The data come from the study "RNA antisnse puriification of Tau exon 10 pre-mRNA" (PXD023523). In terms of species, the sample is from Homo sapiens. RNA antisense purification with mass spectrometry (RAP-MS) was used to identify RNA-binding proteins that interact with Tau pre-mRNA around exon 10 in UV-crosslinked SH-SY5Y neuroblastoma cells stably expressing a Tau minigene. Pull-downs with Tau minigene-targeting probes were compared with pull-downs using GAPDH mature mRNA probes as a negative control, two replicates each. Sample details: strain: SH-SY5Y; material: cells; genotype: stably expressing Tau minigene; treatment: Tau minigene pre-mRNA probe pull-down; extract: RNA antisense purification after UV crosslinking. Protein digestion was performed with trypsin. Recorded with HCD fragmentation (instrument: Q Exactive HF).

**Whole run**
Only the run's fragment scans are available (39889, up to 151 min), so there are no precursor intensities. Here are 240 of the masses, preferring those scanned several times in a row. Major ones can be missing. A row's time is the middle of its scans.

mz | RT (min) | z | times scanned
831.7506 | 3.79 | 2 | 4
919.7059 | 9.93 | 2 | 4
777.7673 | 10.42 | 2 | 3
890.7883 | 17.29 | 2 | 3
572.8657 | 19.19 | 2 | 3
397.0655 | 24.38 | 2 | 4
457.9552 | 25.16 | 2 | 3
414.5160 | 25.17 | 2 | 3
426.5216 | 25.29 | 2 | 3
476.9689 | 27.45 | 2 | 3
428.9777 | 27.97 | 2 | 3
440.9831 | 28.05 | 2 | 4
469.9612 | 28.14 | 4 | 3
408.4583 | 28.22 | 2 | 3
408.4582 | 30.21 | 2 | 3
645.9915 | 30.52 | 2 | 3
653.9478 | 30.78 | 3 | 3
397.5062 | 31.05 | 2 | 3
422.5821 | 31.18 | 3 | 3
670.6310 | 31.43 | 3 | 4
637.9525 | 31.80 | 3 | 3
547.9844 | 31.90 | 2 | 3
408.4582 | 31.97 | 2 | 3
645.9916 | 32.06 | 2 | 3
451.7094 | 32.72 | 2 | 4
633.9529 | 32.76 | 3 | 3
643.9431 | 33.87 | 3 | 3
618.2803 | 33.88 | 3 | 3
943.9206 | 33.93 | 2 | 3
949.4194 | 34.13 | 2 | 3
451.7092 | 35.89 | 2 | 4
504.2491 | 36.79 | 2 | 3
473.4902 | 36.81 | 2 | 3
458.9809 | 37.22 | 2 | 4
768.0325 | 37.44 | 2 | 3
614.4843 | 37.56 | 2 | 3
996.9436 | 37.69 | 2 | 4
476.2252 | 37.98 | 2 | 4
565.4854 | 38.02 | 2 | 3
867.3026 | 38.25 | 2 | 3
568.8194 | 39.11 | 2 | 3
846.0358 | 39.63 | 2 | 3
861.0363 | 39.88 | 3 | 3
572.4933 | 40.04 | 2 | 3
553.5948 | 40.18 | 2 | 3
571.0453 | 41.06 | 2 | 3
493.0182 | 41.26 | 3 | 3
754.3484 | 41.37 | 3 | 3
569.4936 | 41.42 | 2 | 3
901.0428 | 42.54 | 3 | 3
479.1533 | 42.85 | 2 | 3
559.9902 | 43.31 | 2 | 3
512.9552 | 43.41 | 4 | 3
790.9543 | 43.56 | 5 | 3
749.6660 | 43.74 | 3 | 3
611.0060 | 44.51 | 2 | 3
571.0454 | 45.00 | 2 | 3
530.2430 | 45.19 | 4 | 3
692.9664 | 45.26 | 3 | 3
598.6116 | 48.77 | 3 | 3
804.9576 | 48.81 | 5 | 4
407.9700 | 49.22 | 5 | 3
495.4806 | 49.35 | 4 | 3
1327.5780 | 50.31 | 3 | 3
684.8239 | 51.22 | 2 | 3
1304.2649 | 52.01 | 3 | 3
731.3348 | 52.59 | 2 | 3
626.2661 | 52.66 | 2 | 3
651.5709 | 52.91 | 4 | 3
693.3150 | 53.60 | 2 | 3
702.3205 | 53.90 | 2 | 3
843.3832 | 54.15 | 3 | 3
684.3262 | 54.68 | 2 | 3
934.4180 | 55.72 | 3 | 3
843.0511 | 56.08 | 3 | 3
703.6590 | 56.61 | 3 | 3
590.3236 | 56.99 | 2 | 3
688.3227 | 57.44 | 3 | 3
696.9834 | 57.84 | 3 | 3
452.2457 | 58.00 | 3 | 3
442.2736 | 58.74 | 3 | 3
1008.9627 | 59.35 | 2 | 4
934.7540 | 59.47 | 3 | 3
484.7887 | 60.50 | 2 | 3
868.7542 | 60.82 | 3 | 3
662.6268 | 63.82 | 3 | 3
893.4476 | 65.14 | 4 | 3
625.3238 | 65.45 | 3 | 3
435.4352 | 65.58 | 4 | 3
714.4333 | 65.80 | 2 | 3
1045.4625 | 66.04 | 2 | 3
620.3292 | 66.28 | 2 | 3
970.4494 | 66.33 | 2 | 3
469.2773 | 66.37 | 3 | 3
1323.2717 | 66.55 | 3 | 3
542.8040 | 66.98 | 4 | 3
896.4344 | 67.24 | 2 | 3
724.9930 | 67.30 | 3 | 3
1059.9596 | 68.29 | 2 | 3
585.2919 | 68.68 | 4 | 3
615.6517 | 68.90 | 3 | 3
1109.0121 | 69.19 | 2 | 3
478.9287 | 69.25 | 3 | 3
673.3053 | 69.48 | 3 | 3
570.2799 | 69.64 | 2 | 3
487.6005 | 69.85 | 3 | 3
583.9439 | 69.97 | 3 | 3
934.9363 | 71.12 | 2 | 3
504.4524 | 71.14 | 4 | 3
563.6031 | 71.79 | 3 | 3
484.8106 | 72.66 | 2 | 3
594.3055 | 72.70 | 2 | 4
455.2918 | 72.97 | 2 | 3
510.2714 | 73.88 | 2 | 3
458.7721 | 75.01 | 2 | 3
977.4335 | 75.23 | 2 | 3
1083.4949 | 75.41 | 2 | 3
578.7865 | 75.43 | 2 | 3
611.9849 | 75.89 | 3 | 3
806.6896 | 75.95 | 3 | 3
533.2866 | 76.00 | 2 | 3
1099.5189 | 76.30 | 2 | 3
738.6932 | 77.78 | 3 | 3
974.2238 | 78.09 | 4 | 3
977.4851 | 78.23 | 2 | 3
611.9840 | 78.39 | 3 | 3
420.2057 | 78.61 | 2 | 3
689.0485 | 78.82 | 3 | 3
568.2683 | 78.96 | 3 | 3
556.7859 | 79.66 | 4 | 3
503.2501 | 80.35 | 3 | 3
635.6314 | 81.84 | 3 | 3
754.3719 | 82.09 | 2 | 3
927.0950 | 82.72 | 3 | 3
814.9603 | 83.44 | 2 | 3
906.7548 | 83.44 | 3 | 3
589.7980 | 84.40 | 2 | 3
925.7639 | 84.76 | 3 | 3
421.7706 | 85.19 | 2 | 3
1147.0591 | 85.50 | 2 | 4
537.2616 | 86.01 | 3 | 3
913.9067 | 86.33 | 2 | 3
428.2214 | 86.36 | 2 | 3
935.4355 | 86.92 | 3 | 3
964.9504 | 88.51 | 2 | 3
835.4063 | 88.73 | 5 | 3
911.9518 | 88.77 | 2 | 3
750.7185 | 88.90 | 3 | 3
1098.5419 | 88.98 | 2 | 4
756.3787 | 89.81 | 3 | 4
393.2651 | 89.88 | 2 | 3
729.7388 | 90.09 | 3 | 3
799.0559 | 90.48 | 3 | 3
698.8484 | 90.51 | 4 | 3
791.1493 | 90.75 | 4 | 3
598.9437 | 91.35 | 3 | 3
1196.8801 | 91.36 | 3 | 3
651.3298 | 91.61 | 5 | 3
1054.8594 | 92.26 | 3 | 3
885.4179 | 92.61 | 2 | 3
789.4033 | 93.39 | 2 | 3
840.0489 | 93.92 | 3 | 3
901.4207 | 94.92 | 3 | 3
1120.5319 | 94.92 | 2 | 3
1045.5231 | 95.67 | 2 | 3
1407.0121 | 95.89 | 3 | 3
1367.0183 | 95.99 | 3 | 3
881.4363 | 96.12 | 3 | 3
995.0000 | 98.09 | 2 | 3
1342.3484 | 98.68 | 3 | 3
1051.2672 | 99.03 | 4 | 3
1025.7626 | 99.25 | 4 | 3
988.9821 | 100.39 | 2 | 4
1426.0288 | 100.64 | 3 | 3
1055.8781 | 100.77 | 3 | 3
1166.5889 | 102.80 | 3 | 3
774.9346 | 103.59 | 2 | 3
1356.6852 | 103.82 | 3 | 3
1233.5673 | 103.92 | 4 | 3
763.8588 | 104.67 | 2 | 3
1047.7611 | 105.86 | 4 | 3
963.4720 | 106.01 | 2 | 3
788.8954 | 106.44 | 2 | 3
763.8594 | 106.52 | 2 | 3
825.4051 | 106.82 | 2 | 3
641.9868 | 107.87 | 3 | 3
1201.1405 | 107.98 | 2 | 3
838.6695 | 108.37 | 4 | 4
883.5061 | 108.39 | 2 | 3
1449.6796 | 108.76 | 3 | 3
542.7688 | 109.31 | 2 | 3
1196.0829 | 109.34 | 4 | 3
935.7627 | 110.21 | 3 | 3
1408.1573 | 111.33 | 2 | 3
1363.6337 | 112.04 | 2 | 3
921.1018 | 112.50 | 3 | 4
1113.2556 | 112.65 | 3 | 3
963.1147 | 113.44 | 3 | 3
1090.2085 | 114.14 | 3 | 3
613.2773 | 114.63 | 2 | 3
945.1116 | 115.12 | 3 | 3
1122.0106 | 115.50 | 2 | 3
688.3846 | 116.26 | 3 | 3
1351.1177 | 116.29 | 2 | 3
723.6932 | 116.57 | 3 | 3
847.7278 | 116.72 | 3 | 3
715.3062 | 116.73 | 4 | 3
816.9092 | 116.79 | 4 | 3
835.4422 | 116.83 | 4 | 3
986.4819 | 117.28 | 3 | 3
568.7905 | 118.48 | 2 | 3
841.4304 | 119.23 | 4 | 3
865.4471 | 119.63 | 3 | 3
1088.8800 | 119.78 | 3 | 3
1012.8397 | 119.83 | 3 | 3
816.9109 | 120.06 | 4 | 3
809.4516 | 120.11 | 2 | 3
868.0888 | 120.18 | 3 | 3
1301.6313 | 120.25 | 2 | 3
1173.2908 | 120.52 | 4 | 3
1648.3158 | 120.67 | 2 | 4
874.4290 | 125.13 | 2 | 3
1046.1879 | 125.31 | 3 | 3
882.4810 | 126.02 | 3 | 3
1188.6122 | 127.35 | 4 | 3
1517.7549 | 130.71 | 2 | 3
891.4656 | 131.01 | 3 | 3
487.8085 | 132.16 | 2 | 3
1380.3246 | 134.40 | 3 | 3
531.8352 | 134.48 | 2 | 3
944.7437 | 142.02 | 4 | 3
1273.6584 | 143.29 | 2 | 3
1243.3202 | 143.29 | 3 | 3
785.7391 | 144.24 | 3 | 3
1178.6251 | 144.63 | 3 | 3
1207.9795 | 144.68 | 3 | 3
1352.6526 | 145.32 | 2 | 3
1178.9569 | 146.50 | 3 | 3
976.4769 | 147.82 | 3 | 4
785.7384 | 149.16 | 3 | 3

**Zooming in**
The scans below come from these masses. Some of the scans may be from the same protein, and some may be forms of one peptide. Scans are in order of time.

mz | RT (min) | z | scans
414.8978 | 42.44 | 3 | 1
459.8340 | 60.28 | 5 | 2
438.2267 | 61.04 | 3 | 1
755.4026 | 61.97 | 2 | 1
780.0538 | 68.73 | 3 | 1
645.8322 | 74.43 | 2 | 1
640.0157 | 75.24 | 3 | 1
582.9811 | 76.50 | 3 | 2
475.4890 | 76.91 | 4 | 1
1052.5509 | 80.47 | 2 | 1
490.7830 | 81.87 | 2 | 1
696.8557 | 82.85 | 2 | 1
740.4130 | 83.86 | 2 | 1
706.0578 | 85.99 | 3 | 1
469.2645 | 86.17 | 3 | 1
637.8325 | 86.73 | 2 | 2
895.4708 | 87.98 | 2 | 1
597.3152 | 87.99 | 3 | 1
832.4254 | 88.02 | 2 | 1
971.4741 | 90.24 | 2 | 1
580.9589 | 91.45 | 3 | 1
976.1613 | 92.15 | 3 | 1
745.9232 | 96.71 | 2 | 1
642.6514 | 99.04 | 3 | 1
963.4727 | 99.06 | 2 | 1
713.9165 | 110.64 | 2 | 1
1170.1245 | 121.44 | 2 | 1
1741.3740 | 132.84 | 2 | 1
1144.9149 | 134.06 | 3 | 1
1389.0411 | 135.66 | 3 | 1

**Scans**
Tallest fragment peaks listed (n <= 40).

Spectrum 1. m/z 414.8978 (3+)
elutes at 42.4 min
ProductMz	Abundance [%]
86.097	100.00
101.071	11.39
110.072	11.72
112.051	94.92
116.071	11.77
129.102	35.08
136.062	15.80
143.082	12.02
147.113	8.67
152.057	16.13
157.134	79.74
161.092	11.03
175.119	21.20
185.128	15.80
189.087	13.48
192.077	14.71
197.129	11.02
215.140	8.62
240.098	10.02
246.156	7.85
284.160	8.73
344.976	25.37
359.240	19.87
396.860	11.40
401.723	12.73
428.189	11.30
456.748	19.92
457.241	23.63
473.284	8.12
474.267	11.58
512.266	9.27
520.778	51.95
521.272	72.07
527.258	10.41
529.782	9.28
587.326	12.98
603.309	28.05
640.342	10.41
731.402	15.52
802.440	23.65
Leading candidate: ALQQAKEDLAR
Match probability: 99%
Protein: Keratin, type II cytoskeletal 1 (KRT1, P04264) (or a close relative), a common contaminant
Annotated peaks: 86.097 (imm(L/I)), 101.071 (imm(Q)), 157.134 (a2), 175.119 (y1), 185.128 (b2), 246.156 (y2), 359.240 (y3), 401.723 (y7++), 456.748 (y8-H2O++), 457.241 (y4-NH3), 474.267 (y4), 520.778 (y9-H2O++), 521.272 (y9-NH3++), 529.782 (y9++), 603.309 (y5), 731.402 (y6), 802.440 (y7)

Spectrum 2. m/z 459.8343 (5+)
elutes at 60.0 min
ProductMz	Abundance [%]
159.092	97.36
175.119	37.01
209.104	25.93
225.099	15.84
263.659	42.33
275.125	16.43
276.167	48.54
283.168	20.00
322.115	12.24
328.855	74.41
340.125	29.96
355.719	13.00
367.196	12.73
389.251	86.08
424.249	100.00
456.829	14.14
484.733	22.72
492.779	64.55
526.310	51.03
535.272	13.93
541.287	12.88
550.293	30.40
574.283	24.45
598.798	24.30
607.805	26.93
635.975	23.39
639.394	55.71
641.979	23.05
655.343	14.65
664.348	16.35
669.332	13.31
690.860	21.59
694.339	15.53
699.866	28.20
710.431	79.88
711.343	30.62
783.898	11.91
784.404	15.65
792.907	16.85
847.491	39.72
Leading candidate: KSGVSDHWALDDHHALHLTR
Match probability: 99%
Protein: Methylcrotonoyl-CoA carboxylase beta chain, mitochondrial (MCCC2, Q9HCC0)
Annotated peaks: 159.092 (imm(W)), 175.119 (y1), 209.104 (int(HA)), 263.659 (y4++), 275.125 (int(HH)), 276.167 (y2), 283.168 (y7+++), 322.115 (int(SDH-H2O)), 328.855 (y8+++), 340.125 (int(SDH)), 355.719 (y6++), 367.196 (y9+++), 389.251 (y3), 424.249 (y7++), 484.733 (b9++), 492.779 (y8++), 526.310 (y4), 541.287 (y9-H2O++), 550.293 (y9++), 574.283 (b6), 607.805 (y10++), 639.394 (y5), 641.979 (y16+++), 655.343 (y11-H2O++), 664.348 (y11++), 690.860 (y12-H2O++), 699.866 (y12++), 710.431 (y6), 711.343 (b7), 783.898 (y13-H2O++), 784.404 (y13-H2O++ 13C), 792.907 (y13++), 847.491 (y7)

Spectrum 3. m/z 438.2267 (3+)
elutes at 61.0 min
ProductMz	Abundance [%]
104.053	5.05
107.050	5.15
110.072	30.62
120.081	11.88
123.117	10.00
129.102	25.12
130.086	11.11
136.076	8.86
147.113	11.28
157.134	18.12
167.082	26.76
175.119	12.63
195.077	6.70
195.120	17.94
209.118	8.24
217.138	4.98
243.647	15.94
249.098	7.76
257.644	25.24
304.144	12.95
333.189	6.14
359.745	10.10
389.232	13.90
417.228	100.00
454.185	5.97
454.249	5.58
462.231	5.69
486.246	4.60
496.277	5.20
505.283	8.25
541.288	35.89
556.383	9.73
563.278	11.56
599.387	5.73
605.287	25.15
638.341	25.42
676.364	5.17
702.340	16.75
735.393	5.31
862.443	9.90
Leading candidate: RM[Oxidation]LPPPPM[Oxidation]WR
Match probability: 98%
Protein: RNA-binding protein with serine-rich domain 1 (RNPS1, Q15287)
Annotated peaks: 104.053 (imm(M)), 175.119 (y1), 209.118 (b3++), 257.644 (b4++), 304.144 (b2), 389.232 (a3), 417.228 (b3), 541.288 (y4-CH4SO), 605.287 (y4), 638.341 (y5-CH4SO), 702.340 (y5), 735.393 (y6-CH4SO)

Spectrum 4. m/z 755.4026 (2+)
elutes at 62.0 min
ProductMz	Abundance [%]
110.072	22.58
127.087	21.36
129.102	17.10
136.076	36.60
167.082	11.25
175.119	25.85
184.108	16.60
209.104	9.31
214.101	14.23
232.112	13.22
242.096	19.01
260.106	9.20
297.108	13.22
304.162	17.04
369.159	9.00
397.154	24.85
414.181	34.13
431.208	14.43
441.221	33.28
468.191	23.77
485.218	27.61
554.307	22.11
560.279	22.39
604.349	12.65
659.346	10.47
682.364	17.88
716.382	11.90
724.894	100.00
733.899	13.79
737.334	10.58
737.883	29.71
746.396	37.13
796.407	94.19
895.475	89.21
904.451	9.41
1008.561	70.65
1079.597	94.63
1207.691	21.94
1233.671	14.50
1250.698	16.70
Leading candidate: QMK[Carbamyl]ALVNQLHER
Match probability: 90%
Protein: Methylcrotonoyl-CoA carboxylase beta chain, mitochondrial (MCCC2, Q9HCC0)
Annotated peaks: 110.072 (imm(H)), 175.119 (y1), 232.112 (a2), 242.096 (b2-H2O), 260.106 (b2), 304.162 (y2), 414.181 (b3-NH3), 431.208 (b3), 441.221 (y3), 485.218 (b4-NH3), 554.307 (y4), 659.346 (b11-H2O++), 682.364 (y5), 746.396 (prec-H2O++), 796.407 (y6), 895.475 (y7), 1008.561 (y8), 1079.597 (y9), 1233.671 (y10-NH3), 1250.698 (y10)

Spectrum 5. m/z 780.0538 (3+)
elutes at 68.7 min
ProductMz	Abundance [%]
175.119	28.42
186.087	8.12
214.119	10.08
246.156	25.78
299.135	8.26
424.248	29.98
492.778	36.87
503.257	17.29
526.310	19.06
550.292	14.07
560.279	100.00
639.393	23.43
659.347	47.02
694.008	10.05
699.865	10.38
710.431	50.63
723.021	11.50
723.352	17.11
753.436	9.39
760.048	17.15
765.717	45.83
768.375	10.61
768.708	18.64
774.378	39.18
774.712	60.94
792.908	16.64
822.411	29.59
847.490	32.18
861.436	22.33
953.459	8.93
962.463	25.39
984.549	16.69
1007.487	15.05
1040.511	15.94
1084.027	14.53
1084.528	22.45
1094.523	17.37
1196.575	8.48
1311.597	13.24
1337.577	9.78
Compared with scan 2, the neutral mass is about 43.00 Da heavier. Shared peaks include that scan's y5, y6, y7, y7++, y8++, y9++, y12++ and y13++.
Leading candidate: K[Carbamyl]SGVSDHWALDDHHALHLTR
Match probability: 80%
Close rivals: [Carbamyl]-KSGVSDHWALDDHHALHLTR [10%]
These differ only in where the modification sits.
Protein: Methylcrotonoyl-CoA carboxylase beta chain, mitochondrial (MCCC2, Q9HCC0)
Annotated peaks, assuming the first: 175.119 (y1), 299.135 (b3-NH3), 424.248 (y7++), 492.778 (y8++), 526.310 (y4), 550.292 (y9++), 639.393 (y5), 694.008 (y18+++), 699.865 (y12++), 710.431 (y6), 723.021 (y19+++), 723.352 (y19+++ 13C), 774.378 (prec-NH3+++), 774.712 (prec-NH3+++ 13C), 792.908 (y13++), 847.490 (y7), 861.436 (y14++), 953.459 (y16-H2O++), 962.463 (y16++), 984.549 (y8), 1040.511 (y18++), 1084.027 (y19++), 1084.528 (y19++ 13C), 1337.577 (b12-NH3)

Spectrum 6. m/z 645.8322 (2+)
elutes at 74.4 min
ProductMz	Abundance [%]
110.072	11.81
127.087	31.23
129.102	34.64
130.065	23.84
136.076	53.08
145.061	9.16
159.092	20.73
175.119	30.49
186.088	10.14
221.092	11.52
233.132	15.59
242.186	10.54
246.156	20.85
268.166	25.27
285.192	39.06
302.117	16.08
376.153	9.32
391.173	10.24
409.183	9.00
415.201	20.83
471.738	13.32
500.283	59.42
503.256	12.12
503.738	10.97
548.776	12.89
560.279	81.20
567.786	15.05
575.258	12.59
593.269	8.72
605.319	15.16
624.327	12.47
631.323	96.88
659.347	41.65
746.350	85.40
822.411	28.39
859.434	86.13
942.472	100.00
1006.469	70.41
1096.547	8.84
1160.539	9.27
Leading candidate: IK[Carbamyl]M[Oxidation]IDMPVER
Match probability: 75%
Close rivals: [Carbamyl]-IKM[Oxidation]IDMPVER [10%]
These differ only in where the modification sits.
Protein: RNA-binding protein with serine-rich domain 1 (RNPS1, Q15287)
Annotated peaks, assuming the first: 175.119 (y1), 268.166 (b2-NH3), 285.192 (b2), 376.153 (int(M[Oxidation]ID)), 415.201 (b3-NH3), 471.738 (y8-CH4SO++), 500.283 (y4), 503.738 (y8++), 631.323 (y5), 746.350 (y6), 859.434 (y7), 942.472 (y8-CH4SO), 1006.469 (y8), 1160.539 (y9-NH3)

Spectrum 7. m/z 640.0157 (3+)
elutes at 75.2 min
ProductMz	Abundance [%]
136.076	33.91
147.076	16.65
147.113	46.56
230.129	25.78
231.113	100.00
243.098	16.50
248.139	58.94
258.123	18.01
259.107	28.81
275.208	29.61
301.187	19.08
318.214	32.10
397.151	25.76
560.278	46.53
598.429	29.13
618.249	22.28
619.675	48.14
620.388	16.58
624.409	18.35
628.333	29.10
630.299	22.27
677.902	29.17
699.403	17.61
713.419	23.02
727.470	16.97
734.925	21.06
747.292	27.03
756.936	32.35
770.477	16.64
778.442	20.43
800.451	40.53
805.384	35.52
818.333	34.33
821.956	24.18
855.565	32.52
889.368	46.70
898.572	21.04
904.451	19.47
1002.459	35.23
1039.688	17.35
Leading candidate: no peptide assigned

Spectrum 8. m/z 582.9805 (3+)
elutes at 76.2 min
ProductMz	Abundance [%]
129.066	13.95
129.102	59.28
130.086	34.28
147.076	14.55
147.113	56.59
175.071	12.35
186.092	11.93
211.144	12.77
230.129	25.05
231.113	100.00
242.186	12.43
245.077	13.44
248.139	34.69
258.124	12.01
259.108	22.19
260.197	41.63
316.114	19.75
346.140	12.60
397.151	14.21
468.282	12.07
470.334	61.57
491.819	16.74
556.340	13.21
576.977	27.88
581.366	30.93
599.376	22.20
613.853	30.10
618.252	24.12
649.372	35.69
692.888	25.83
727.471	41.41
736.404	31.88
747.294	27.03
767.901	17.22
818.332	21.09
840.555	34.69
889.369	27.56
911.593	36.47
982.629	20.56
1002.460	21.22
Leading candidate: QFSSADEAALKEPIIK
Match probability: 99%
Protein: Methylcrotonoyl-CoA carboxylase beta chain, mitochondrial (MCCC2, Q9HCC0)
Annotated peaks: 129.102 (y1-H2O), 130.086 (y1-NH3), 147.076 (int(SS-CO)), 147.113 (y1), 175.071 (int(SS)), 211.144 (int(PI)), 242.186 (y2-H2O), 245.077 (int(DE)), 248.139 (a2), 258.124 (b2-H2O), 259.108 (b2-NH3), 260.197 (y2), 316.114 (int(ADE)), 346.140 (b3-NH3), 468.282 (int(LKEP)), 470.334 (y4), 491.819 (y9++), 556.340 (y10++), 576.977 (prec-H2O+++), 581.366 (y5-H2O), 599.376 (y5), 613.853 (y11++), 618.252 (b6-H2O), 649.372 (y12++), 692.888 (y13++), 727.471 (y6), 736.404 (y14++), 747.294 (b7-H2O), 818.332 (b8-H2O), 840.555 (y7), 889.369 (b9-H2O), 911.593 (y8), 982.629 (y9), 1002.460 (b10-H2O)

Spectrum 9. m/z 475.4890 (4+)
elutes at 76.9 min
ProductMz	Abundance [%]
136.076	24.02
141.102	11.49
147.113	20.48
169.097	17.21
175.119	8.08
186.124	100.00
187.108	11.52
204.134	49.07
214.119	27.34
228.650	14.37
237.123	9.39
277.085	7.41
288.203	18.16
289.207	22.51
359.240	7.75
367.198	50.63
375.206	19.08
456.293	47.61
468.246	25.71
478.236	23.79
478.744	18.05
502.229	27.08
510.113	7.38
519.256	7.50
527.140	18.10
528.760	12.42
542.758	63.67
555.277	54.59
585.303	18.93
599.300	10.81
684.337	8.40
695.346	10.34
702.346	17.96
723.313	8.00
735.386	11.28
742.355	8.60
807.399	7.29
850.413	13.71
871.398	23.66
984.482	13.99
Leading candidate: NVTKDHIM[Oxidation]EIFSTYGK
Match probability: 99%
Protein: RNA-binding protein with serine-rich domain 1 (RNPS1, Q15287)
Annotated peaks: 136.076 (imm(Y)), 147.113 (y1), 186.124 (a2), 187.108 (y2-NH3), 204.134 (y2), 214.119 (b2), 277.085 (int(M[Oxidation]E)), 367.198 (y3), 468.246 (y4), 478.236 (b8++), 542.758 (b9++), 555.277 (y5), 599.300 (b10++), 684.337 (y6-H2O), 695.346 (b6), 702.346 (y6)

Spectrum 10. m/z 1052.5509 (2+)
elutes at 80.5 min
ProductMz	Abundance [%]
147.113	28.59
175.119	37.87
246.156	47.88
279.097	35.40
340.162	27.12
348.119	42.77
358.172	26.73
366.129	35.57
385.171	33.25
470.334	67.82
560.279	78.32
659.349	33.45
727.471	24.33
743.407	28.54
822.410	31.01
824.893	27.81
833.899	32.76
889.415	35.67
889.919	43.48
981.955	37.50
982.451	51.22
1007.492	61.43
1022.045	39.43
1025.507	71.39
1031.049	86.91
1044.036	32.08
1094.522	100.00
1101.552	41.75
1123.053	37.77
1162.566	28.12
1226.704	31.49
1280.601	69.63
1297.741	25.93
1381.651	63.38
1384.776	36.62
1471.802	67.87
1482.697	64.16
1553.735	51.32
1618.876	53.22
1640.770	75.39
Relative to scan 8, this peptide measures about 357.17 Da heavier. Recurring here: scan 8's y1, y4 and y6.
Leading candidate: EGK[Carbamyl]QFSSADEAALKEPIIK
Match probability: 90%
Protein: Methylcrotonoyl-CoA carboxylase beta chain, mitochondrial (MCCC2, Q9HCC0)
Annotated peaks: 147.113 (y1), 340.162 (b3-H2O), 358.172 (b3), 470.334 (y4), 727.471 (y6), 1044.036 (prec-NH3++), 1226.704 (y11), 1297.741 (y12), 1384.776 (y13), 1471.802 (y14), 1618.876 (y15)

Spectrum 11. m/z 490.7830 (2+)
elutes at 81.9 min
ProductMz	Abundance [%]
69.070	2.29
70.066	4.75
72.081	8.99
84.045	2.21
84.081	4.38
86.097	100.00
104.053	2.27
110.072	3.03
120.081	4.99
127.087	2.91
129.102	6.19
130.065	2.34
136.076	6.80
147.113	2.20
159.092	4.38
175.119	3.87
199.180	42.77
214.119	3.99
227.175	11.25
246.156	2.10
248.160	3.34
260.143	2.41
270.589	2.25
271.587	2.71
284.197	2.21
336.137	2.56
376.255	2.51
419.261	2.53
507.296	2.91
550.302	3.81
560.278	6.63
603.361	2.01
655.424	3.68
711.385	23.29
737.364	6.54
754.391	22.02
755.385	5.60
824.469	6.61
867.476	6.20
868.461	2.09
Leading candidate: ILGFMK[Carbamyl]TK
Match probability: 85%
Protein: Leucine-rich PPR motif-containing protein, mitochondrial (LRPPRC, P42704)
Annotated peaks: 84.081 (imm(K-NH3)), 86.097 (imm(L/I)), 104.053 (imm(M)), 120.081 (imm(F)), 129.102 (y1-H2O), 147.113 (y1), 199.180 (a2), 227.175 (b2), 248.160 (y2), 284.197 (b3), 336.137 (int(GFM)), 419.261 (y3), 550.302 (y4), 737.364 (y6-NH3), 754.391 (y6), 867.476 (y7)

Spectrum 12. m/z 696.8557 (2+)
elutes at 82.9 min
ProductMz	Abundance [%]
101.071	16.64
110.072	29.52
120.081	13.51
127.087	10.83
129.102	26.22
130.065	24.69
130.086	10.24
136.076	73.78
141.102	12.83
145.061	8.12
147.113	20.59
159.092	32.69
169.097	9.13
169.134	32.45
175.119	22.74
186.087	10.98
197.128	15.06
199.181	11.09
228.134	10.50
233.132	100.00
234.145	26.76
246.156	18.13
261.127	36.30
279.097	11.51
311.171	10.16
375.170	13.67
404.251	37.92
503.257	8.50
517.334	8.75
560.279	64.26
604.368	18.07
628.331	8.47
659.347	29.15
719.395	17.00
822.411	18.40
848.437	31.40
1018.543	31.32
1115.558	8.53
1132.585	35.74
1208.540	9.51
Leading candidate: M[Oxidation]LNGLEDSIGLSK
Match probability: 99%
Protein: Leucine-rich PPR motif-containing protein, mitochondrial (LRPPRC, P42704)
Annotated peaks: 129.102 (y1-H2O), 130.086 (y1-NH3), 147.113 (y1), 197.128 (b2-CH4SO), 228.134 (int(LN)), 233.132 (a2), 234.145 (y2), 261.127 (b2), 311.171 (b3-CH4SO), 375.170 (b3), 404.251 (y4), 517.334 (y5), 604.368 (y6), 719.395 (y7), 848.437 (y8), 1018.543 (y10), 1115.558 (y11-NH3), 1132.585 (y11)

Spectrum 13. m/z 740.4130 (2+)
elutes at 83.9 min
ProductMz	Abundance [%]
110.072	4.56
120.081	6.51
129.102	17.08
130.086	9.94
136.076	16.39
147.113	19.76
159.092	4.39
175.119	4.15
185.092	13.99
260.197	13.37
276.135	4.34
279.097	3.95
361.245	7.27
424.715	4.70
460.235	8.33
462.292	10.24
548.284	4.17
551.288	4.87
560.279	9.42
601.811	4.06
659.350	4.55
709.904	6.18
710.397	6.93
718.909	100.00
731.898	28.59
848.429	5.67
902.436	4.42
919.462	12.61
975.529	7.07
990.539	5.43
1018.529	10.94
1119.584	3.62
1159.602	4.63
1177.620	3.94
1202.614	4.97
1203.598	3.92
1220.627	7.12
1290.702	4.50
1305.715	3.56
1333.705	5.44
Leading candidate: RDYLK[Carbamyl]EAVTTLK
Match probability: 90%
Protein: Leucine-rich PPR motif-containing protein, mitochondrial (LRPPRC, P42704)
Annotated peaks: 129.102 (y1-H2O), 130.086 (y1-NH3), 136.076 (imm(Y)), 147.113 (y1), 260.197 (y2), 279.097 (int(DY)), 361.245 (y3), 424.715 (b6++), 460.235 (b7++), 462.292 (y4), 548.284 (b4), 551.288 (b9-H2O++), 601.811 (b10-H2O++), 731.898 (prec-NH3++), 848.429 (b6), 902.436 (b7-NH3), 919.462 (b7), 990.539 (a8), 1018.529 (b8), 1119.584 (b9), 1202.614 (b10-H2O), 1203.598 (b10-NH3), 1220.627 (b10), 1305.715 (y11-H2O), 1333.705 (b11)

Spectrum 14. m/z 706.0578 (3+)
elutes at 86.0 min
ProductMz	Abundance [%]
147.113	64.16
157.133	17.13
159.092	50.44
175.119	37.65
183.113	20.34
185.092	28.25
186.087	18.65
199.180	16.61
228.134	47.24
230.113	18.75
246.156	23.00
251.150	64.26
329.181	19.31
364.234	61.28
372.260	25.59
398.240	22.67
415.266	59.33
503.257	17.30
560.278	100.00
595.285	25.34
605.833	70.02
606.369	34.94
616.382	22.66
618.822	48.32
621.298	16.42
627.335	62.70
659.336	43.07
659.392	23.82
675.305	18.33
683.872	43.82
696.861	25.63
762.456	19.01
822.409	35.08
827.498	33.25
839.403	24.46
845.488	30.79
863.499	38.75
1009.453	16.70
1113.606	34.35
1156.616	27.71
Leading candidate: LHIIEVGTPPTGNQPFPK[Carbamyl]K
Match probability: 85%
Protein: Clathrin heavy chain 1 (CLTC, Q00610)
Annotated peaks: 147.113 (y1), 251.150 (b2), 364.234 (b3), 398.240 (y3-NH3), 415.266 (y3), 595.285 (int(PPTGNQ)), 618.822 (y11-NH3++), 627.335 (y11++), 659.392 (y5), 762.456 (b7), 845.488 (b8-H2O), 863.499 (b8), 1156.616 (y10)

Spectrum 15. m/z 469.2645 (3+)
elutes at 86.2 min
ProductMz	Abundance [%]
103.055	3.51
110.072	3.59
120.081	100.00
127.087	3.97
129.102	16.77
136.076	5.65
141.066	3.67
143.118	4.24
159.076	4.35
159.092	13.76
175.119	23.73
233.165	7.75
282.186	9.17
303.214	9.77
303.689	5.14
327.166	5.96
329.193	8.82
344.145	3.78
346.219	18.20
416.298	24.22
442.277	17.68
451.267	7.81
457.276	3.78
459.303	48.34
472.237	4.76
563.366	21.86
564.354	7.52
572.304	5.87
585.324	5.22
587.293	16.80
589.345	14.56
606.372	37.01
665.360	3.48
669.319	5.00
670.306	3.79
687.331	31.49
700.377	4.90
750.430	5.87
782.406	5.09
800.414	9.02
Leading candidate: NTKLDDLFLK[Carbamyl]R
Match probability: 90%
Protein: Leucine-rich PPR motif-containing protein, mitochondrial (LRPPRC, P42704)
Annotated peaks: 120.081 (imm(F)), 175.119 (y1), 303.689 (y4++), 327.166 (b3-NH3), 329.193 (y2-NH3), 344.145 (int(LDD)), 346.219 (y2), 442.277 (y3-NH3), 457.276 (b4), 459.303 (y3), 472.237 (int(KLDD)), 572.304 (b5), 589.345 (y4-NH3), 606.372 (y4), 669.319 (b6-H2O), 670.306 (b6-NH3), 687.331 (b6), 782.406 (b7-H2O), 800.414 (b7)

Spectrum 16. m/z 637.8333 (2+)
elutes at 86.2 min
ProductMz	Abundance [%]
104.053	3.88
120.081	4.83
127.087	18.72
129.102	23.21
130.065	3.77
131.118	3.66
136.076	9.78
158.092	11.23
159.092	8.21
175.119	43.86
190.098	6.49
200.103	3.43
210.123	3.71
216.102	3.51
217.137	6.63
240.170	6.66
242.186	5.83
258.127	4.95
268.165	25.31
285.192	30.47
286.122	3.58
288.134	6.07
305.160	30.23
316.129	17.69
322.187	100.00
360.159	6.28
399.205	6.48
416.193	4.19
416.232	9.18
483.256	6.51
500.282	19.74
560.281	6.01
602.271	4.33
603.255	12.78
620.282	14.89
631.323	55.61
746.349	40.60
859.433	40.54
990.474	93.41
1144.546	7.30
Leading candidate: IK[Carbamyl]MIDMPVER
Match probability: 85%
Protein: RNA-binding protein with serine-rich domain 1 (RNPS1, Q15287)
Annotated peaks: 104.053 (imm(M)), 158.092 (y1-NH3), 175.119 (y1), 268.165 (b2-NH3), 285.192 (b2), 360.159 (int(MID)), 399.205 (b3-NH3), 416.232 (b3), 483.256 (y4-NH3), 500.282 (y4), 631.323 (y5), 746.349 (y6), 859.433 (y7), 990.474 (y8), 1144.546 (y9-NH3)

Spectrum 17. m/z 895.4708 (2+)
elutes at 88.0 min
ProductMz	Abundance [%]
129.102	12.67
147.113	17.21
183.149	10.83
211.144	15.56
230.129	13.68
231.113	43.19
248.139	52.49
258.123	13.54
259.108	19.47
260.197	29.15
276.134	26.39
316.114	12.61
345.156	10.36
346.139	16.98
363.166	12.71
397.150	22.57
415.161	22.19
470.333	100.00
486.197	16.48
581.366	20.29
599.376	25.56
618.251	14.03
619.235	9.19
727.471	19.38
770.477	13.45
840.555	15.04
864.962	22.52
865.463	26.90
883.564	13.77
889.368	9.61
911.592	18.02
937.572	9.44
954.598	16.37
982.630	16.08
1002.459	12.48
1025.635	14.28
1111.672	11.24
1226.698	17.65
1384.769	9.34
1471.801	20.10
Leading candidate: unassigned

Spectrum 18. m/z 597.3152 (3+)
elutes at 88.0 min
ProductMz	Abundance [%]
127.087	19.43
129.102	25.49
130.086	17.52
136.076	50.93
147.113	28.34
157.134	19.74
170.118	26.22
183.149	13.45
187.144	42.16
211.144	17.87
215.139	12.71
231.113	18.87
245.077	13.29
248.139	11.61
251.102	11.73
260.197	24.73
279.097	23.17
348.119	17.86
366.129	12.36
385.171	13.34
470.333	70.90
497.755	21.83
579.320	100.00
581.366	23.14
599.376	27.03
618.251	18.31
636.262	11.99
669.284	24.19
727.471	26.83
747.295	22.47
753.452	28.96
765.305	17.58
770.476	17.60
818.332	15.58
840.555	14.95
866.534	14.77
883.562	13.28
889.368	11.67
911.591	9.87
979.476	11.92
Compared with scan 8, the neutral mass is about 43.00 Da heavier. Recurring here: that scan's y1, y2, y4 and y5. Moved by the same mass: that scan's y6 to 770.476, y7 to 883.562.
Leading candidate: QFSSADEAALK[Carbamyl]EPIIK
Match probability: 90%
Protein: Methylcrotonoyl-CoA carboxylase beta chain, mitochondrial (MCCC2, Q9HCC0)
Annotated peaks: 129.102 (y1-H2O), 130.086 (y1-NH3), 147.113 (y1), 183.149 (int(PI-CO)), 187.144 (y3++), 211.144 (int(PI)), 245.077 (int(DE)), 248.139 (a2), 260.197 (y2), 470.333 (y4), 581.366 (y5-H2O), 599.376 (y5), 618.251 (b6-H2O), 636.262 (b6), 747.295 (b7-H2O), 753.452 (y6-NH3), 765.305 (b7), 770.476 (y6), 818.332 (b8-H2O), 866.534 (y7-NH3), 883.562 (y7), 889.368 (b9-H2O)

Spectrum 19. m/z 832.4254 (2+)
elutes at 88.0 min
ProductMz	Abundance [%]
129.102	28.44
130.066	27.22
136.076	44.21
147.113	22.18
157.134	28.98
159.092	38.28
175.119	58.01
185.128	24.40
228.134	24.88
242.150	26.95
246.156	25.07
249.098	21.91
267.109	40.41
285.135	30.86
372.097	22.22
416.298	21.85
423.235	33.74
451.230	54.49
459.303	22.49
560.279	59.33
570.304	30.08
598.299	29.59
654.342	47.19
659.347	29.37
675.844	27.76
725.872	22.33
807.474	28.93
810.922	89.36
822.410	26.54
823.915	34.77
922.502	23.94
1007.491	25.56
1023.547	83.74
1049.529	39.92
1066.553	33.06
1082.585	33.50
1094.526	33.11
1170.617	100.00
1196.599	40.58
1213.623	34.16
Leading candidate: unassigned

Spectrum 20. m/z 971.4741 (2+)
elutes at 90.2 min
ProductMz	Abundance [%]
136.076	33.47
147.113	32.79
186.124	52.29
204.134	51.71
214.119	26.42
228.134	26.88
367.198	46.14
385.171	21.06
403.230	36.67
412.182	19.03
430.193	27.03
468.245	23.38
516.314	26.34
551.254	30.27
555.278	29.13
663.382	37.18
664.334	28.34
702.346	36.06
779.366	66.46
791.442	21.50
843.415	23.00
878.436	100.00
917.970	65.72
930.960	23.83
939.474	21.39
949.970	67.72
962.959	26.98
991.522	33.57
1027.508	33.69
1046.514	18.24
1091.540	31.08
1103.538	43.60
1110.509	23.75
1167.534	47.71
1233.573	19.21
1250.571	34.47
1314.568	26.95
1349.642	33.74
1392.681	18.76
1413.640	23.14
Leading candidate: NVTK[Carbamyl]DHIM[Oxidation]EIFSTYGK
Match probability: 30%
Protein: RNA-binding protein with serine-rich domain 1 (RNPS1, Q15287), if the peptide is right
Annotated peaks: 136.076 (imm(Y)), 147.113 (y1), 186.124 (a2), 204.134 (y2), 214.119 (b2), 367.198 (y3), 468.245 (y4), 555.278 (y5), 702.346 (y6), 779.366 (b13-H2O++), 939.474 (prec-CH4SO++), 962.959 (prec-NH3++), 1027.508 (y9-CH4SO), 1392.681 (y12-CH4SO)

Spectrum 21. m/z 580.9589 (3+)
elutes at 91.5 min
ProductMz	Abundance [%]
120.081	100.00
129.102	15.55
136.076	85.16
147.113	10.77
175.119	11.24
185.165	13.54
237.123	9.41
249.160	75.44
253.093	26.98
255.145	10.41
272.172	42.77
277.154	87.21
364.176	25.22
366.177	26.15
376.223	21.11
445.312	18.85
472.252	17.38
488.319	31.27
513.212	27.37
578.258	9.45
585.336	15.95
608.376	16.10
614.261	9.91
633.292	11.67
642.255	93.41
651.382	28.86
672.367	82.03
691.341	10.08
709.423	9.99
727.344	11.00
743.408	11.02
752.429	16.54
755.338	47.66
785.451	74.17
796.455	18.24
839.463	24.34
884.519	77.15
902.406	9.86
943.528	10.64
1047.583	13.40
Leading candidate: DHIM[Oxidation]EIFSTYGK[Carbamyl]IK
Match probability: 90%
Protein: RNA-binding protein with serine-rich domain 1 (RNPS1, Q15287)
Annotated peaks: 120.081 (imm(F)), 129.102 (y1-H2O), 136.076 (imm(Y)), 147.113 (y1), 253.093 (b2), 366.177 (b3), 488.319 (y4), 513.212 (b4), 578.258 (b5-CH4SO), 614.261 (a5), 642.255 (b5), 651.382 (y5), 691.341 (b6-CH4SO), 727.344 (a6), 752.429 (y6), 755.338 (b6), 839.463 (y7), 902.406 (b7)

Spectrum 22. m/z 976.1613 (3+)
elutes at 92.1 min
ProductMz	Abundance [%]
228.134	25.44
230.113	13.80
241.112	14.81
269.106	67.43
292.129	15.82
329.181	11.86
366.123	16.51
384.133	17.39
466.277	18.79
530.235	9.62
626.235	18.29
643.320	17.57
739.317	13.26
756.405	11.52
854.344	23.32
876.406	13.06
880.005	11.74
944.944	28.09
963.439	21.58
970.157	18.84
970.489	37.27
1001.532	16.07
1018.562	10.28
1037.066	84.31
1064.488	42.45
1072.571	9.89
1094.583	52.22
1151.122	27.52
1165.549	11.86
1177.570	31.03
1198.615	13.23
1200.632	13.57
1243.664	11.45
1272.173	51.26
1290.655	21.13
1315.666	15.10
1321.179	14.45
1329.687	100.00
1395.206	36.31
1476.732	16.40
Leading candidate: HMDGGQIDGQEITATAVLAPW[Oxidation]PRPPPR
Match probability: 35%
Protein: RNA-binding protein with serine-rich domain 1 (RNPS1, Q15287), if the peptide is right
Annotated peaks: 241.112 (a2), 269.106 (b2), 366.123 (b3-H2O), 384.133 (b3), 466.277 (y4), 626.235 (b6), 739.317 (b7), 854.344 (b8), 880.005 (y16++), 970.157 (prec-H2O+++), 970.489 (prec-NH3+++), 1001.532 (y8-NH3), 1018.562 (y8), 1037.066 (y19++), 1072.571 (y9-NH3), 1094.583 (y20++), 1151.122 (y21++), 1243.664 (y23++), 1272.173 (y24++), 1321.179 (y25-NH3++), 1329.687 (y25++), 1395.206 (y26++)

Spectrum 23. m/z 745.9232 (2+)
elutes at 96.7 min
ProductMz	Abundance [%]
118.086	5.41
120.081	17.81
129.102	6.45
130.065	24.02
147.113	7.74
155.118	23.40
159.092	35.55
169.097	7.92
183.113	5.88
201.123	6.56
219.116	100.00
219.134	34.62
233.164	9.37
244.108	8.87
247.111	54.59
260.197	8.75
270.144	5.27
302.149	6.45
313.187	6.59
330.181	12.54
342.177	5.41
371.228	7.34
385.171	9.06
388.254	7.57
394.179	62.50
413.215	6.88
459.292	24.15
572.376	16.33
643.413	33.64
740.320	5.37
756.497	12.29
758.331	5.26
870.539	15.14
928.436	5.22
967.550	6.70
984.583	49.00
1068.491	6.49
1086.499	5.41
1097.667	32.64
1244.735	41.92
Leading candidate: M[Oxidation]VFINNIALAQIK
Match probability: 99%
Protein: Leucine-rich PPR motif-containing protein, mitochondrial (LRPPRC, P42704)
Annotated peaks: 120.081 (imm(F)), 129.102 (y1-H2O), 147.113 (y1), 183.113 (b2-CH4SO), 219.116 (a2), 247.111 (b2), 260.197 (y2), 313.187 (int(LAQ)), 330.181 (b3-CH4SO), 342.177 (int(INN)), 371.228 (y3-NH3), 388.254 (y3), 394.179 (b3), 413.215 (int(NNIA)), 459.292 (y4), 572.376 (y5), 643.413 (y6), 756.497 (y7), 870.539 (y8), 967.550 (y9-NH3), 984.583 (y9), 1097.667 (y10), 1244.735 (y11)

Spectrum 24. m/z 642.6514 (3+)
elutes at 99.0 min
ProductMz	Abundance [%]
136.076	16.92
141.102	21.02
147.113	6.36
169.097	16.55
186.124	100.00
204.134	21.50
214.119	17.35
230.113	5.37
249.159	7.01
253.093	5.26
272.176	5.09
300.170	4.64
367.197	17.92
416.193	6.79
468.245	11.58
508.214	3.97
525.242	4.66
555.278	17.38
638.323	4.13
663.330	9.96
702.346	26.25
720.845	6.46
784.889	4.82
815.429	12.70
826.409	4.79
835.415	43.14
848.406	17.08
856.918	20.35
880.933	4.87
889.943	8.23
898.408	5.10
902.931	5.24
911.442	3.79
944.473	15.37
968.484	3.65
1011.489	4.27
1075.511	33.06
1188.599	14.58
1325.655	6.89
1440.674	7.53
Compared with scan 9, the neutral mass is about 27.01 Da heavier. The peaks in common include scan 9's b2, y1, y2, y3, y4, y5 and y6.
Leading candidate: NVTK[Carbamyl]DHIMEIFSTYGK
Match probability: 90%
Protein: RNA-binding protein with serine-rich domain 1 (RNPS1, Q15287)
Annotated peaks: 136.076 (imm(Y)), 147.113 (y1), 186.124 (a2), 204.134 (y2), 214.119 (b2), 253.093 (int(DH)), 367.197 (y3), 468.245 (y4), 525.242 (int(TK[Carbamyl]DH)), 555.278 (y5), 663.330 (y11++), 702.346 (y6), 720.845 (y12++), 815.429 (y7), 848.406 (y14-NH3++), 856.918 (y14++), 944.473 (y8), 1075.511 (y9), 1188.599 (y10), 1325.655 (y11), 1440.674 (y12)

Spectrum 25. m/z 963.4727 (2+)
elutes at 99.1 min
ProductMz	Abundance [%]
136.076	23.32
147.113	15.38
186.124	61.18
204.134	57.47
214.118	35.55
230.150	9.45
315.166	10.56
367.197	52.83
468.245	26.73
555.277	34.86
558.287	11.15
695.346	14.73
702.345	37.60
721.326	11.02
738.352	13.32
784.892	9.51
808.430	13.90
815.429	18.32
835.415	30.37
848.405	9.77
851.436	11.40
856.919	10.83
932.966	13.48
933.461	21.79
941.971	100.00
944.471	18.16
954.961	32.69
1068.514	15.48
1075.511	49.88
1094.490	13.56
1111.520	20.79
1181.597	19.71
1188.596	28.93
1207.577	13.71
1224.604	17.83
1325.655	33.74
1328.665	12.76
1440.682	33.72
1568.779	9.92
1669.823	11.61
The same neutral mass as scan 24, in a different charge state and at about the same time. The peaks in common include that scan's y6, y7, y8, y9, y10, y11, y12 and y14++.
Leading candidate: NVTK[Carbamyl]DHIMEIFSTYGK
Match probability: 85%
Protein: RNA-binding protein with serine-rich domain 1 (RNPS1, Q15287)
Annotated peaks: 136.076 (imm(Y)), 147.113 (y1), 186.124 (a2), 204.134 (y2), 214.118 (b2), 315.166 (b3), 367.197 (y3), 468.245 (y4), 555.277 (y5), 702.345 (y6), 721.326 (b6-NH3), 738.352 (b6), 815.429 (y7), 848.405 (y14-NH3++), 851.436 (b7), 856.919 (y14++), 944.471 (y8), 954.961 (prec-NH3++), 1075.511 (y9), 1094.490 (b9-NH3), 1111.520 (b9), 1188.596 (y10), 1207.577 (b10-NH3), 1224.604 (b10), 1325.655 (y11), 1440.682 (y12)

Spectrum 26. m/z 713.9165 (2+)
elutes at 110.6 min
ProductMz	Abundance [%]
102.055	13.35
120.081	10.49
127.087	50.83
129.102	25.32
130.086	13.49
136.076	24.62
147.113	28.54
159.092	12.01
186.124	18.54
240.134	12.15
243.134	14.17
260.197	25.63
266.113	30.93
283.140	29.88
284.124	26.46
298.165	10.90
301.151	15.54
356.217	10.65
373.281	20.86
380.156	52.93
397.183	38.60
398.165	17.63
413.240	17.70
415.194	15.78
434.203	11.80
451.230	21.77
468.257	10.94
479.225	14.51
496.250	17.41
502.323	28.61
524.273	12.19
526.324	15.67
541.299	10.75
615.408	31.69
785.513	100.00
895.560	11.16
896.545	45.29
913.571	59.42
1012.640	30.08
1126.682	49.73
Leading candidate: EK[Carbamyl]NVQGIIEILK
Match probability: 90%
Protein: Leucine-rich PPR motif-containing protein, mitochondrial (LRPPRC, P42704)
Annotated peaks: 102.055 (a1), 129.102 (y1-H2O), 130.086 (y1-NH3), 147.113 (y1), 243.134 (int(IE)), 260.197 (y2), 283.140 (b2-H2O), 284.124 (b2-NH3), 301.151 (b2), 356.217 (int(IIE)), 373.281 (y3), 397.183 (b3-H2O), 398.165 (b3-NH3), 413.240 (int(GIIE)), 415.194 (b3), 496.250 (b4-H2O), 502.323 (y4), 615.408 (y5), 785.513 (y7), 895.560 (y8-H2O), 896.545 (y8-NH3), 913.571 (y8), 1012.640 (y9), 1126.682 (y10)

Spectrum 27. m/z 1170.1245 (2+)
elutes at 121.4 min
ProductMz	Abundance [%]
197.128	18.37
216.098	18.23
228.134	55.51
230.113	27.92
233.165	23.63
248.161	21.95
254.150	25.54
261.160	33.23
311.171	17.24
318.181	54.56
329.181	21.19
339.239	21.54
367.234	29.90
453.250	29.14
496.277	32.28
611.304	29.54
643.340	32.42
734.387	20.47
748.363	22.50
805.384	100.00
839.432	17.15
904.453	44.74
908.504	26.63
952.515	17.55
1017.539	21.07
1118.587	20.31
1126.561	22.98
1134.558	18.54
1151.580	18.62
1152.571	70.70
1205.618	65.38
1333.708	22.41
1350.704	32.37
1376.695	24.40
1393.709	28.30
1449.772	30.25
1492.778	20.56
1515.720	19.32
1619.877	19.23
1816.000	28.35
Leading candidate: IFGYPVGIVGNNGVLFSESAKK[Carbamyl]
Match probability: 20%
Close rivals: IFGYPVGIVGNNGVLFSESAK[Carbamyl]K [10%]
These differ only in where the modification sits.
Protein: Methylcrotonoyl-CoA carboxylase beta chain, mitochondrial (MCCC2, Q9HCC0), if the peptide is right
Annotated peaks, assuming the first: 233.165 (a2), 254.150 (int(PVG)), 261.160 (b2), 318.181 (b3), 367.234 (int(PVGI)), 734.387 (b7), 839.432 (y7), 952.515 (y8), 1205.618 (y11-NH3), 1376.695 (y13-NH3), 1393.709 (y13), 1492.778 (y14)

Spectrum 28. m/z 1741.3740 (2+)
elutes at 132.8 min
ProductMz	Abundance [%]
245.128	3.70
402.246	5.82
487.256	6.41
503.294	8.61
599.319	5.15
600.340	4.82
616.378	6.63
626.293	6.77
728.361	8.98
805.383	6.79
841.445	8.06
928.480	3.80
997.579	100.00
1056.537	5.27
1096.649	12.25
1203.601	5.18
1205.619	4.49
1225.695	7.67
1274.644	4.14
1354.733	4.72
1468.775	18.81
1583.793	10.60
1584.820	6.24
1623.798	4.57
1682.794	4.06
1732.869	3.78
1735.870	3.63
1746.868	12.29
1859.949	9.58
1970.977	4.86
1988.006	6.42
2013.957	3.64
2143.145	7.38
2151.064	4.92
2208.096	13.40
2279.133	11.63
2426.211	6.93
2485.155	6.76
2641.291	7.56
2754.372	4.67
Leading candidate: PGSPFLELSQFAGYQLYDNEEVPGGGIITGIGR
Match probability: 99%
Protein: Methylcrotonoyl-CoA carboxylase beta chain, mitochondrial (MCCC2, Q9HCC0)
Annotated peaks: 245.128 (int(PF)), 402.246 (y4), 487.256 (int(PFLE)), 503.294 (y5), 599.319 (b6), 600.340 (int(PFLEL)), 616.378 (y6), 728.361 (b7), 841.445 (b8), 928.480 (b9), 997.579 (y11), 1056.537 (b10), 1096.649 (y12), 1203.601 (b11), 1225.695 (y13), 1274.644 (b12), 1354.733 (y14), 1468.775 (y15), 1583.793 (y16), 1732.869 (prec-NH3++), 1735.870 (b16), 1746.868 (y17), 1859.949 (y18), 1970.977 (y19-NH3), 1988.006 (y19), 2013.957 (b18), 2151.064 (y20), 2208.096 (y21), 2279.133 (y22), 2426.211 (y23), 2485.155 (b22), 2641.291 (y25), 2754.372 (y26)

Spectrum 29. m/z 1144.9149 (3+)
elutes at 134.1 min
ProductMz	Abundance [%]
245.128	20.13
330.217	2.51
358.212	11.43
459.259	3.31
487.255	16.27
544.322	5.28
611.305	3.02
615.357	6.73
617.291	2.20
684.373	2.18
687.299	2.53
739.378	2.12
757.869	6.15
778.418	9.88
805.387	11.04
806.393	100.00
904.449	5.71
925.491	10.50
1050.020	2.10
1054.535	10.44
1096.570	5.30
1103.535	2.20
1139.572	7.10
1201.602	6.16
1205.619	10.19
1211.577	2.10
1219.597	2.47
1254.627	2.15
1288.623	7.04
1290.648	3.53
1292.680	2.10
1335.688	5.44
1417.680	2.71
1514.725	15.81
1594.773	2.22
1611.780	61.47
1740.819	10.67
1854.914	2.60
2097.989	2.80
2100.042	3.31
Leading candidate: YASLLK[Carbamyl]YAGEPVPFIEPPESFEFYAQQLR
Match probability: 25%
Close rivals: [Carbamyl]-YASLLKYAGEPVPFIEPPESFEFYAQQLR [15%]
These differ only in where the modification sits.
Protein: Leucine-rich PPR motif-containing protein, mitochondrial (LRPPRC, P42704), if the peptide is right
Annotated peaks, assuming the first: 245.128 (int(PF)), 358.212 (int(PFI)), 487.255 (int(PFIE)), 544.322 (y4), 615.357 (y5), 687.299 (int(PPESFE)), 757.869 (y12++), 778.418 (y6), 806.393 (y13++), 925.491 (y7), 1054.535 (y8), 1139.572 (b10), 1201.602 (y9), 1219.597 (b11-NH3), 1254.627 (b22++), 1288.623 (y10), 1335.688 (b12), 1417.680 (y11), 1514.725 (y12), 1594.773 (y13-NH3), 1611.780 (y13), 1740.819 (y14), 2097.989 (y17)

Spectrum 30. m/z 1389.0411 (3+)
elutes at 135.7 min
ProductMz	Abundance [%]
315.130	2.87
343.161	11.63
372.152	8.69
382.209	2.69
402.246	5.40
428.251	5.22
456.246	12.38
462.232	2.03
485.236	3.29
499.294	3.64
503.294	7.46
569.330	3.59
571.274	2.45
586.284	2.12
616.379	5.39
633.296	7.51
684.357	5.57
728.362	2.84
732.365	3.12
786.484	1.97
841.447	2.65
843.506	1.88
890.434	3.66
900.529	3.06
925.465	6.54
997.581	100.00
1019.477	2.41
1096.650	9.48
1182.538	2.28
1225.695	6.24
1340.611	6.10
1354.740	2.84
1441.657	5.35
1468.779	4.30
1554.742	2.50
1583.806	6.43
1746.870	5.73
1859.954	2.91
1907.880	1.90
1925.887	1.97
Against scan 28, this peptide measures about 683.37 Da heavier. The peaks in common include scan 28's y11, y12, y13, y14, y15, y16, y17 and y18.
Leading candidate: IDNLIDPGSPFLELSQFAGYQLYDNEEVPGGGIITGIGR
Match probability: 90%
Protein: Methylcrotonoyl-CoA carboxylase beta chain, mitochondrial (MCCC2, Q9HCC0)
Annotated peaks: 343.161 (b3), 382.209 (int(PGGGI)), 402.246 (y4), 428.251 (a4), 456.246 (b4), 462.232 (int(GYQL)), 499.294 (y11++), 503.294 (y5), 569.330 (b5), 616.379 (y6), 684.357 (b6), 786.484 (y8), 843.506 (y9), 900.529 (y10), 925.465 (b9), 997.581 (y11), 1096.650 (y12), 1225.695 (y13), 1354.740 (y14), 1468.779 (y15), 1583.806 (y16), 1746.870 (y17), 1859.954 (y18)

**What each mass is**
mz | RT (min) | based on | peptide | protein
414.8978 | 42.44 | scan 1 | ALQQAKEDLAR | KRT1 (or a close relative), a contaminant
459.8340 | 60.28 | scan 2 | KSGVSDHWALDDHHALHLTR | MCCC2
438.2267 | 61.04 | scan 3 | RM[Oxidation]LPPPPM[Oxidation]WR | RNPS1
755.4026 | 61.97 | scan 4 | QMK[Carbamyl]ALVNQLHER | MCCC2
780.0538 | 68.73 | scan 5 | K[Carbamyl]SGVSDHWALDDHHALHLTR (site uncertain) | MCCC2
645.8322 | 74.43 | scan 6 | IK[Carbamyl]M[Oxidation]IDMPVER (site uncertain) | RNPS1
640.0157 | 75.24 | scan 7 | unknown | -
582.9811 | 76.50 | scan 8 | QFSSADEAALKEPIIK | MCCC2
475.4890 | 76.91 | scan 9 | NVTKDHIM[Oxidation]EIFSTYGK | RNPS1
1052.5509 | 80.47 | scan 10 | EGK[Carbamyl]QFSSADEAALKEPIIK | MCCC2
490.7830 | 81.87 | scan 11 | ILGFMK[Carbamyl]TK | LRPPRC
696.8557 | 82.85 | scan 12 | M[Oxidation]LNGLEDSIGLSK | LRPPRC
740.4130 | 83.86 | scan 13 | RDYLK[Carbamyl]EAVTTLK | LRPPRC
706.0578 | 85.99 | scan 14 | LHIIEVGTPPTGNQPFPK[Carbamyl]K | CLTC
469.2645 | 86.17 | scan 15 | NTKLDDLFLK[Carbamyl]R | LRPPRC
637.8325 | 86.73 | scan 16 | IK[Carbamyl]MIDMPVER | RNPS1
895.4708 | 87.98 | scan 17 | unknown | -
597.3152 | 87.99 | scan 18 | QFSSADEAALK[Carbamyl]EPIIK | MCCC2
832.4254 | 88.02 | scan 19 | unknown | -
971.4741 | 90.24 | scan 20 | NVTK[Carbamyl]DHIM[Oxidation]EIFSTYGK (only a guess) | RNPS1, if the peptide is right
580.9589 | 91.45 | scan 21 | DHIM[Oxidation]EIFSTYGK[Carbamyl]IK | RNPS1
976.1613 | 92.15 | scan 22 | HMDGGQIDGQEITATAVLAPW[Oxidation]PRPPPR (only a guess) | RNPS1, if the peptide is right
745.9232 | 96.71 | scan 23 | M[Oxidation]VFINNIALAQIK | LRPPRC
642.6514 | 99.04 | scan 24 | NVTK[Carbamyl]DHIMEIFSTYGK | RNPS1
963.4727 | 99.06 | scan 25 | NVTK[Carbamyl]DHIMEIFSTYGK | RNPS1
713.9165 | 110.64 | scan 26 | EK[Carbamyl]NVQGIIEILK | LRPPRC
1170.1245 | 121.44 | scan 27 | IFGYPVGIVGNNGVLFSESAKK[Carbamyl] (only a guess) | MCCC2, if the peptide is right
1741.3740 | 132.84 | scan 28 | PGSPFLELSQFAGYQLYDNEEVPGGGIITGIGR | MCCC2
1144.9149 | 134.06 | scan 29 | YASLLK[Carbamyl]YAGEPVPFIEPPESFEFYAQQLR (only a guess) | LRPPRC, if the peptide is right
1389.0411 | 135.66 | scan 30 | IDNLIDPGSPFLELSQFAGYQLYDNEEVPGGGIITGIGR | MCCC2

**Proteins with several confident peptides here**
- Scans 2, 4, 5, 8, 10, 18, 28 and 30: 6 peptides of Methylcrotonoyl-CoA carboxylase beta chain, mitochondrial (MCCC2, Q9HCC0). These scans cover residues 48-59, 87-125, 269-288 and 493-511 of its 563 residues. Scan 27 may belong here too.
- Scans 3, 6, 9, 16, 21, 24 and 25: 4 peptides of RNA-binding protein with serine-rich domain 1 (RNPS1, Q15287). These scans cover residues 171-196 and 255-264 of its 305 residues. Scans 20 and 22 may belong here too.
- Scans 11, 12, 13, 15, 23 and 26: 6 peptides of Leucine-rich PPR motif-containing protein, mitochondrial (LRPPRC, P42704). These scans cover residues 219-226, 452-463, 1117-1128, 1164-1189 and 1348-1358 of its 1394 residues. Scan 29 may belong here too.